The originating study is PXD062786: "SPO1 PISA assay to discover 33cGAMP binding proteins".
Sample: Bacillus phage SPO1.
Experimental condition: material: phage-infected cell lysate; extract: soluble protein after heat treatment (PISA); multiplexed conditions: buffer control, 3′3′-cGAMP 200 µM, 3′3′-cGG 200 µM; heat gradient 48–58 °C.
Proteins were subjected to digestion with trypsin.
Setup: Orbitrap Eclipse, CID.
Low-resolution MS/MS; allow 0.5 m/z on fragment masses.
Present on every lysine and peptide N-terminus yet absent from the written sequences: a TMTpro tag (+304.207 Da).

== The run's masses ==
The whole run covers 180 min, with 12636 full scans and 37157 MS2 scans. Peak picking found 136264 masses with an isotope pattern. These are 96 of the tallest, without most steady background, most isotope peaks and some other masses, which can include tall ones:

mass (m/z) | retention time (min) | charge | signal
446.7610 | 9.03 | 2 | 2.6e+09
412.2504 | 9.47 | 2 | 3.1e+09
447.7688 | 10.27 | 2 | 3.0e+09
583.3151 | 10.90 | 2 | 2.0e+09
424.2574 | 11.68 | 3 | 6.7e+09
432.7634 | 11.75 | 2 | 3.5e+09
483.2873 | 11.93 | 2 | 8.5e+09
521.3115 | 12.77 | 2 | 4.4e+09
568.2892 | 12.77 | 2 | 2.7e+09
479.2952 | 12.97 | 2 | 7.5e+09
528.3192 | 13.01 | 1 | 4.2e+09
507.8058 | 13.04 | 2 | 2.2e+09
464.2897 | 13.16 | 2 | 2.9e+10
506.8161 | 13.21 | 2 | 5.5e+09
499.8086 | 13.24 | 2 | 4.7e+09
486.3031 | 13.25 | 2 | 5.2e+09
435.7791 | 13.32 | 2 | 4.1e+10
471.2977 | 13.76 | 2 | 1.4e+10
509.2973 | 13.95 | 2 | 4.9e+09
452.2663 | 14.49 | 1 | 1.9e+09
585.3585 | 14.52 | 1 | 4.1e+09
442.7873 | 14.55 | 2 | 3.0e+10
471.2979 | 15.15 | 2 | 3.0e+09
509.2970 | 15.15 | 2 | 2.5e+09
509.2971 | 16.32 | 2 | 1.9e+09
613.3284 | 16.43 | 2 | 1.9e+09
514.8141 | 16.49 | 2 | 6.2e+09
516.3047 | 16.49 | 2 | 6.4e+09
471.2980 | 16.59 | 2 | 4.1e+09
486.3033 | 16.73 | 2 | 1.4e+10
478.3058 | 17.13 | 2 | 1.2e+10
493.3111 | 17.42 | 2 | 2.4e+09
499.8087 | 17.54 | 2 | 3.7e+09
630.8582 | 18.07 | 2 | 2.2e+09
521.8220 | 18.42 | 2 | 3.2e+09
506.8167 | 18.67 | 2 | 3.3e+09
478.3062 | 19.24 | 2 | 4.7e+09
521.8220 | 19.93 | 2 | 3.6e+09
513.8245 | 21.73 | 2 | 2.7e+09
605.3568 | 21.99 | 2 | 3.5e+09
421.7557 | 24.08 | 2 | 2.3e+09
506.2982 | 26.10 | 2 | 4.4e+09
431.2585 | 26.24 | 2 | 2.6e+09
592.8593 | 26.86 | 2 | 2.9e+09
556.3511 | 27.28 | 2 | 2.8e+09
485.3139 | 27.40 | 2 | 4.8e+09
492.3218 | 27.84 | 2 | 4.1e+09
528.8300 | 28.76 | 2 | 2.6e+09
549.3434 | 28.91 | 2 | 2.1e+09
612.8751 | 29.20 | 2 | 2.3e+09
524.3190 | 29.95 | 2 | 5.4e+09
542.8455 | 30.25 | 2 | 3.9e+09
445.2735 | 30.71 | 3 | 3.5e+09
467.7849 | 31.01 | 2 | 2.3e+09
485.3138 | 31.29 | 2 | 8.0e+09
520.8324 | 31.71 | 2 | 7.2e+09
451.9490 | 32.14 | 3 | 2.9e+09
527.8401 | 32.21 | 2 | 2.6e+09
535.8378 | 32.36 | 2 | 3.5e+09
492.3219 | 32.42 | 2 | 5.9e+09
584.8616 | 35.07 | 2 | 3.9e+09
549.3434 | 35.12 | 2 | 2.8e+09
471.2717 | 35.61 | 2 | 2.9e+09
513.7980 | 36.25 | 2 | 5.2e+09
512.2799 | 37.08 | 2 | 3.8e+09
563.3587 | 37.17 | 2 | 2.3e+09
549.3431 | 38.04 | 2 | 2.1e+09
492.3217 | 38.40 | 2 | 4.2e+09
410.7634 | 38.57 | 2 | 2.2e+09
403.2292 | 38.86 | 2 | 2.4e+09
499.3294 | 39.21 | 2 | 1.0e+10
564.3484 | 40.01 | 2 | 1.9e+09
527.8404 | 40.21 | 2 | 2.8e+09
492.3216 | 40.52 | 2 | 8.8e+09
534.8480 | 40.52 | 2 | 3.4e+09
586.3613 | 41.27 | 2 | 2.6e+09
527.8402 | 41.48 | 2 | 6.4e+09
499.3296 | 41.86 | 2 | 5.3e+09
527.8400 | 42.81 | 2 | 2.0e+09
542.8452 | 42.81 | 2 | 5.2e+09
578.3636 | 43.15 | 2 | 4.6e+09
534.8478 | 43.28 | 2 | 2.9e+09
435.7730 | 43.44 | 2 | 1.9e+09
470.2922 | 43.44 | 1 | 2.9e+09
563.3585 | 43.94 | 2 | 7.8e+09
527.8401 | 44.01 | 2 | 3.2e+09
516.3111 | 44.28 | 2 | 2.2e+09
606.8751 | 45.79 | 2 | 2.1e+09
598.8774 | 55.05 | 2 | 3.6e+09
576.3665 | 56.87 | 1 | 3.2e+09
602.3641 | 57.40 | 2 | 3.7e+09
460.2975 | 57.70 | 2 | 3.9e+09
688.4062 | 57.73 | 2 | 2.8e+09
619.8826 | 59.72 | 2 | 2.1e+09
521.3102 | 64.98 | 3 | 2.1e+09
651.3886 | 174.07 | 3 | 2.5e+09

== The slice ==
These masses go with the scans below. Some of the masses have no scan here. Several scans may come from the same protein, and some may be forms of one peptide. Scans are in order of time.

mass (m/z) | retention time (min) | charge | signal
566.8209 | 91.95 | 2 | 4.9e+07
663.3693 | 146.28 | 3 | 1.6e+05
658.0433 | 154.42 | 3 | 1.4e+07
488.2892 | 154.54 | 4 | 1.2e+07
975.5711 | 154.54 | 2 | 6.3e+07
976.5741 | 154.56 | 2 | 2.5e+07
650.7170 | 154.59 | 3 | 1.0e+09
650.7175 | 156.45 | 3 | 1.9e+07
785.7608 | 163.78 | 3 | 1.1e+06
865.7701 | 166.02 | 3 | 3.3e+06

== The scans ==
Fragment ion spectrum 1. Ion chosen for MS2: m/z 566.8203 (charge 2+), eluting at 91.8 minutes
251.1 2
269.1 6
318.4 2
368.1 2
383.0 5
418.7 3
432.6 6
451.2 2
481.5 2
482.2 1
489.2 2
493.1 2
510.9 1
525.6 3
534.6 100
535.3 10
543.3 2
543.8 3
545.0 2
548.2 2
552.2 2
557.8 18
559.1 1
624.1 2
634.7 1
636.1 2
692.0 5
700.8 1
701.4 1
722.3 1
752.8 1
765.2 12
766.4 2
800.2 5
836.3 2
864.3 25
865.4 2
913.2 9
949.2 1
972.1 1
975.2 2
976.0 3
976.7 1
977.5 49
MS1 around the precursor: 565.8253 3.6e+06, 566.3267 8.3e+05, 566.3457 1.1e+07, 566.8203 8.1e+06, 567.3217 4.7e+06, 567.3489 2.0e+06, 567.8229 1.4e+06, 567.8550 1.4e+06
Peak identities: y2 +LH = 269.1; y3 +V = 368.1; b2 +AL = 489.2; b3 +M[+15.9949] = 636.1; b4 +E = 765.2; b5 +V = 864.3; b6 +L = 977.5; parent-H2O^2+ = 557.8; b5 13C = 865.4
Proposed peptide: ALM[+15.9949]EVLH [0.98]

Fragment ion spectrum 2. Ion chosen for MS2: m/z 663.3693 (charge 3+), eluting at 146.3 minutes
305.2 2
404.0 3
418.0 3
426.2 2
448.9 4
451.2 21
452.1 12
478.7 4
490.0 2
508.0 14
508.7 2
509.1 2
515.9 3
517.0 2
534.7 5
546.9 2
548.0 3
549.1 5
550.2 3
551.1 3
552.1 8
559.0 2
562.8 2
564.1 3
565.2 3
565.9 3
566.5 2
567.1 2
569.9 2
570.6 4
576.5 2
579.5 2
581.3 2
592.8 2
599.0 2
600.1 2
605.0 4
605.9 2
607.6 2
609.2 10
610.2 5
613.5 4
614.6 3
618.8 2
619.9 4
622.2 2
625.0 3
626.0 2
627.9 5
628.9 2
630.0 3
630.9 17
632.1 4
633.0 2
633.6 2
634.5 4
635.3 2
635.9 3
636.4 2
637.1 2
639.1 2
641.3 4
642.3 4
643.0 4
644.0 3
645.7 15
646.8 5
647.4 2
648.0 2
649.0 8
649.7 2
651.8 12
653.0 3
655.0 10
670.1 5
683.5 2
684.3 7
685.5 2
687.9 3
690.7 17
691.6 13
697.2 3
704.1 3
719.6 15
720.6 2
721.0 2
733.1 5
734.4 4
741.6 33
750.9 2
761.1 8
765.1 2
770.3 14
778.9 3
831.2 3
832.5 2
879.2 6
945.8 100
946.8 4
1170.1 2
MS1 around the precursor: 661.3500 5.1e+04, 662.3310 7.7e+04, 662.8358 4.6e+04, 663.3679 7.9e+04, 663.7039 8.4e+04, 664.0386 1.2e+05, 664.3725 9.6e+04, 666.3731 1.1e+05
Peak identities: -
Proposed peptide: not identified

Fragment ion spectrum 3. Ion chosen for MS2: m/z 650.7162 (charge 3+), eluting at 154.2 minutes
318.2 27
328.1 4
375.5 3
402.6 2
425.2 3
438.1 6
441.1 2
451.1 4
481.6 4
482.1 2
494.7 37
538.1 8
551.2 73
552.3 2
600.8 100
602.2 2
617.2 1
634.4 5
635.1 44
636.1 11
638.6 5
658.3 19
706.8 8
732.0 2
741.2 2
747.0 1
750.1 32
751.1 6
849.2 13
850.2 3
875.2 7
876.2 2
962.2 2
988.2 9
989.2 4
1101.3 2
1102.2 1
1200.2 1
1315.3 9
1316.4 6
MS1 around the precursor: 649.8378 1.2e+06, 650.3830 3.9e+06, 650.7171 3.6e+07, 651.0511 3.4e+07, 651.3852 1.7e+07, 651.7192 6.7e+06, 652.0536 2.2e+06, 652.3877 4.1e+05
Peak identities: y1 +K = 451.1; y3 +PS = 635.1; y3^2+ = 318.2; y4 +D = 750.1; y4^2+ = 375.5; y5 +V = 849.2; y5^2+ = 425.2; y6 +I = 962.2; y6^2+ = 481.6; b6 = 875.2; b6^2+ = 438.1; b7 +I = 988.2; b7^2+ = 494.7; b8 +I = 1101.3; b8^2+ = 551.2; b9^2+ +V = 600.8; b10 +D = 1315.3; b10^2+ = 658.3; b11^2+ +P = 706.8; y3 13C = 636.1; y4 13C = 751.1; y5 13C = 850.2; b6 13C = 876.2; b7 13C = 989.2; b8 13C = 1102.2
Proposed peptide: AEELGAIIVDPSK [0.99]

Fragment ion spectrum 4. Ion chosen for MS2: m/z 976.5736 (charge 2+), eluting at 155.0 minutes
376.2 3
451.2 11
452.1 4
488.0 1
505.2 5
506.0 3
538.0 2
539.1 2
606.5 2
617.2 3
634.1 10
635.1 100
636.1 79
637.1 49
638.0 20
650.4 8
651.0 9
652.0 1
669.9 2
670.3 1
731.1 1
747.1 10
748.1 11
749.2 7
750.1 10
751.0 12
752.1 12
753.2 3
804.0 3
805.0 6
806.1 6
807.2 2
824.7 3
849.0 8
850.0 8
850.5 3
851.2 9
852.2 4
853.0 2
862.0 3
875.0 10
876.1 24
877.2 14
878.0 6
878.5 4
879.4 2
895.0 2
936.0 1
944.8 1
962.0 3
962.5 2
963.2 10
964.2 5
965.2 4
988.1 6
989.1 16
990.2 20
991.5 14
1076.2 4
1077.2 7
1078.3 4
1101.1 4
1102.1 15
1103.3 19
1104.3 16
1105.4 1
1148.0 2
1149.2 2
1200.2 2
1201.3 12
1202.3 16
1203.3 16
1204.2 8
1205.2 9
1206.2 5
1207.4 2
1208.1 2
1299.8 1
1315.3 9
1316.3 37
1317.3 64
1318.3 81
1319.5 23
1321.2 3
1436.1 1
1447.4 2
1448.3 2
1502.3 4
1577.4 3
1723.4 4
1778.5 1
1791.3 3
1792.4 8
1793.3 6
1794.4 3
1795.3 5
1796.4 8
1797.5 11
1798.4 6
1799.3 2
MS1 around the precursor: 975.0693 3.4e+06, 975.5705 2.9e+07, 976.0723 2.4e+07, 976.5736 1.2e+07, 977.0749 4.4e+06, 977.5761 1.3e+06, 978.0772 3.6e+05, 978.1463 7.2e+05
Peak identities: y1 +K = 451.2; y3 +PS = 635.1; y4 +D = 750.1; y10 = 1316.3; b1 +A = 376.2; b2 +E = 505.2; b3 +E = 634.1; b4 +L = 747.1; y1 13C = 452.1
Proposed peptide: AEELGAIIVDPSK as its M+2 isotope [0.99]

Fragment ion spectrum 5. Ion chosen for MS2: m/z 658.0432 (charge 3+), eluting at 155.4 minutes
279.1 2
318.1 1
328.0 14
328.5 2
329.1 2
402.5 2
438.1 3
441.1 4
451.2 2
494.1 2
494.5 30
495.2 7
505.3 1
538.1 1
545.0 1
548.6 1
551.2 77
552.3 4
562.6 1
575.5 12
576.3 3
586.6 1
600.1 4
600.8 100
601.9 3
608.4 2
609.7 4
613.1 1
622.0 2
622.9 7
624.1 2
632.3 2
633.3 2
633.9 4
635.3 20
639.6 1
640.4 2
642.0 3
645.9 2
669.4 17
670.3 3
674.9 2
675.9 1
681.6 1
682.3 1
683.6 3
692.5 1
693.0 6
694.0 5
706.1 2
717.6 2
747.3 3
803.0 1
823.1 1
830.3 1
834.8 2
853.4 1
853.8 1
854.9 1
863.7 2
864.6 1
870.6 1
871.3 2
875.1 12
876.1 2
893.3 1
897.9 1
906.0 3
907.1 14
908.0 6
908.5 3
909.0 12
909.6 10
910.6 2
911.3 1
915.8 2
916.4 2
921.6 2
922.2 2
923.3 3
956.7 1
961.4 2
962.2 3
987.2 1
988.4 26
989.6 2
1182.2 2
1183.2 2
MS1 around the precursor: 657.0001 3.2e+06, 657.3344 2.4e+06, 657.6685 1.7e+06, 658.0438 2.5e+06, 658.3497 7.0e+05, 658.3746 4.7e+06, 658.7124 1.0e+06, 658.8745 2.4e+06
Peak identities: y3 +PSK = 635.3; y5 +VD[+21.9819] = 871.3; b3 +AEE = 633.9; b4 +L = 747.3; b6 +GA = 875.1; b6^2+ = 438.1; b7 +I = 988.4; b7^2+ = 494.5; b8^2+ +I = 551.2; b9^2+ +V = 600.8; y8-H2O^2+ = 575.5; b10^2+ or y10^2+ = 669.4; b6 13C = 876.1
Proposed peptide: AEELGAIIVDPSK + a sodium ion in place of a proton (+21.982 Da) (site open) [0.40]; alternatively something unlisted [0.60]

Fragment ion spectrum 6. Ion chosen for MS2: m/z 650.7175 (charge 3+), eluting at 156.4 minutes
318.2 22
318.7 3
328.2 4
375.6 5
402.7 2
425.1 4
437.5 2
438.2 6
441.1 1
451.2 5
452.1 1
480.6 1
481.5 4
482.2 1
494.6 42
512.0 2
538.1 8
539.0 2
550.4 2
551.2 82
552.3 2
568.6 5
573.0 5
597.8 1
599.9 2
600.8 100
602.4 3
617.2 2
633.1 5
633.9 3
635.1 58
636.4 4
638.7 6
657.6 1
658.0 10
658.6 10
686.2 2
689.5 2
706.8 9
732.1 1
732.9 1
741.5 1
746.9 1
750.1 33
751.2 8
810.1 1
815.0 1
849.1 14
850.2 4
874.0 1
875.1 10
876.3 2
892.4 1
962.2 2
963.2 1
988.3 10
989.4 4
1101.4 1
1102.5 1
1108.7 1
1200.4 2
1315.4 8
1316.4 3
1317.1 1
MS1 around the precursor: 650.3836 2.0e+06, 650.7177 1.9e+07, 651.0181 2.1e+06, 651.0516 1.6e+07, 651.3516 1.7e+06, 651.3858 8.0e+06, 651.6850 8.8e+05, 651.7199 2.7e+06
Same precursor as scan 3, but 2 min later. Shared peaks include that scan's y3, y3^2+, y4, y4^2+, y5, y5^2+, y6 and y6^2+.
Peak identities: y1 +K = 451.2; y2 +S = 538.1; y3 +P = 635.1; y3^2+ = 318.2; y4 +D = 750.1; y4^2+ = 375.6; y5 +V = 849.1; y5^2+ = 425.1; y6 +I = 962.2; y6^2+ = 481.5; y9^2+ +GAI = 602.4; b6 = 875.1; b6^2+ = 438.2; b7 +I = 988.3; b7^2+ = 494.6; b8 +I = 1101.4; b8^2+ = 551.2; b9^2+ +V = 600.8; b10 +D = 1315.4; b10^2+ = 658.0; b11^2+ +P = 706.8; y1 13C = 452.1; y2 13C = 539.0; y4 13C = 751.2; y5 13C = 850.2; b6 13C = 876.3; y6 13C = 963.2; b7 13C = 989.4; b10 13C = 1316.4
Proposed peptide: AEELGAIIVDPSK [0.99]

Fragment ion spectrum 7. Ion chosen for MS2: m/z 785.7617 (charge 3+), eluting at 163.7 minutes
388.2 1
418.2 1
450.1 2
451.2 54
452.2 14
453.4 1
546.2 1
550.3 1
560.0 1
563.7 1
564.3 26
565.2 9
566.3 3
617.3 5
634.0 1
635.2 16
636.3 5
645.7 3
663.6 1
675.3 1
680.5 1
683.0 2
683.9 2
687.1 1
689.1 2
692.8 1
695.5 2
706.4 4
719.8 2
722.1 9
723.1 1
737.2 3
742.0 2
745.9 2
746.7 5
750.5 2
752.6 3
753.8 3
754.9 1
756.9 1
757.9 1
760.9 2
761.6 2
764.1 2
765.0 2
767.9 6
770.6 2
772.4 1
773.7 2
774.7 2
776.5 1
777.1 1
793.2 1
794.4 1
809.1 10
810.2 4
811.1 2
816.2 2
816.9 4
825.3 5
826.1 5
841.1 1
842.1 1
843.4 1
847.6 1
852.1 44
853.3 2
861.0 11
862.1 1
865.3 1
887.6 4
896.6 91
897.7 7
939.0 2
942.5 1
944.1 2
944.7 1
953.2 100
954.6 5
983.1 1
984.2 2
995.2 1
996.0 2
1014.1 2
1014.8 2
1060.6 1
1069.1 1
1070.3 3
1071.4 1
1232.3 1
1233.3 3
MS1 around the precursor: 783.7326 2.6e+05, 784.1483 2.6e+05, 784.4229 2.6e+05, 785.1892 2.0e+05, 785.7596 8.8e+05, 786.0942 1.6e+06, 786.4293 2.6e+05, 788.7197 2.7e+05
Peak identities: y1 +K = 451.2; y2 +I = 564.3; y4 +AA = 706.4; b12^2+ = 825.3; b13^2+ +A = 861.0; b14^2+ +A = 896.6; b15^2+ +I = 953.2; y3-H2O = 617.3; b10-H2O^2+ = 737.2; b13-H2O^2+ = 852.1; y1 13C = 452.2; y2 13C = 565.2
Proposed peptide: LDIYPYYGSDASAAIK [0.99]

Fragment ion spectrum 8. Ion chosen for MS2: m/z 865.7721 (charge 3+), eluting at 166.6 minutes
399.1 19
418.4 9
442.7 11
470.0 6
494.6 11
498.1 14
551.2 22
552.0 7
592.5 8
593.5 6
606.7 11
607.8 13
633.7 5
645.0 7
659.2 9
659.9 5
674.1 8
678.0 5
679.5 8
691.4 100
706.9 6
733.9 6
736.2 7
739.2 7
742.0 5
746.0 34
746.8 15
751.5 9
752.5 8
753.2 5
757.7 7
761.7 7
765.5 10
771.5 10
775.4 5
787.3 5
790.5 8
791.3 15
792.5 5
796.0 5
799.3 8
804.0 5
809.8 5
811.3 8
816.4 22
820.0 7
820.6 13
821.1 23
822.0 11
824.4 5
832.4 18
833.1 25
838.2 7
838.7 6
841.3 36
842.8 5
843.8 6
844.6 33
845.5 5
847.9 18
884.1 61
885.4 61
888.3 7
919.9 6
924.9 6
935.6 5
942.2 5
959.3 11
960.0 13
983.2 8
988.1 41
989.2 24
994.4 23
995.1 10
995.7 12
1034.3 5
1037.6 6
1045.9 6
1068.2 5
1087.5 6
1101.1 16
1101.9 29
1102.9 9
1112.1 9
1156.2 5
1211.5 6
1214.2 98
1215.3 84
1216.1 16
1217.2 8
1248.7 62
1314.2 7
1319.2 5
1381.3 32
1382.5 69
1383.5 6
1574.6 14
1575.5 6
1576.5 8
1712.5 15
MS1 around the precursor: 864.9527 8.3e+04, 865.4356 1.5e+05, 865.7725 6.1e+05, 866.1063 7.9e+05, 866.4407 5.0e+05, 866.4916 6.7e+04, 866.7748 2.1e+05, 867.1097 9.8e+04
Peak identities: y5 = 674.1; y7 +PI = 884.1; y7^2+ = 442.7; y8 +V = 983.2; y9 +E = 1112.1; y12 +PTA = 1381.3; y12^2+ = 691.4; y16^2+ = 959.3; b3 +EED = 678.0; b4 +Y = 841.3; b5 +F = 988.1; b5^2+ = 494.6; b6 +L = 1101.1; b6^2+ = 551.2; b7 +I = 1214.2; b7^2+ = 607.8; a5 = 960.0; b5 13C = 989.2; b7 13C = 1215.3
Proposed peptide: EEDYFLIPTAEVPITNM[+15.9949]HR [0.99]

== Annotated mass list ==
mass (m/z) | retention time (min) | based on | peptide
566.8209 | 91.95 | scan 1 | ALM[+15.9949]EVLH
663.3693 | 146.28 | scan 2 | unlabelled
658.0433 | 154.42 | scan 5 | AEELGAIIVDPSK with a sodium ion in place of a proton (+21.982 Da) (unlocalised) (only a guess)
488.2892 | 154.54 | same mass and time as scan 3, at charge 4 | AEELGAIIVDPSK
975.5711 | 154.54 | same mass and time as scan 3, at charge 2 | AEELGAIIVDPSK
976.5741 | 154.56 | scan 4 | AEELGAIIVDPSK as its M+2 isotope
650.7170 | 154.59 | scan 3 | AEELGAIIVDPSK
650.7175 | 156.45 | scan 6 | AEELGAIIVDPSK
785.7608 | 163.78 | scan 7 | LDIYPYYGSDASAAIK
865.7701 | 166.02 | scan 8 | EEDYFLIPTAEVPITNM[+15.9949]HR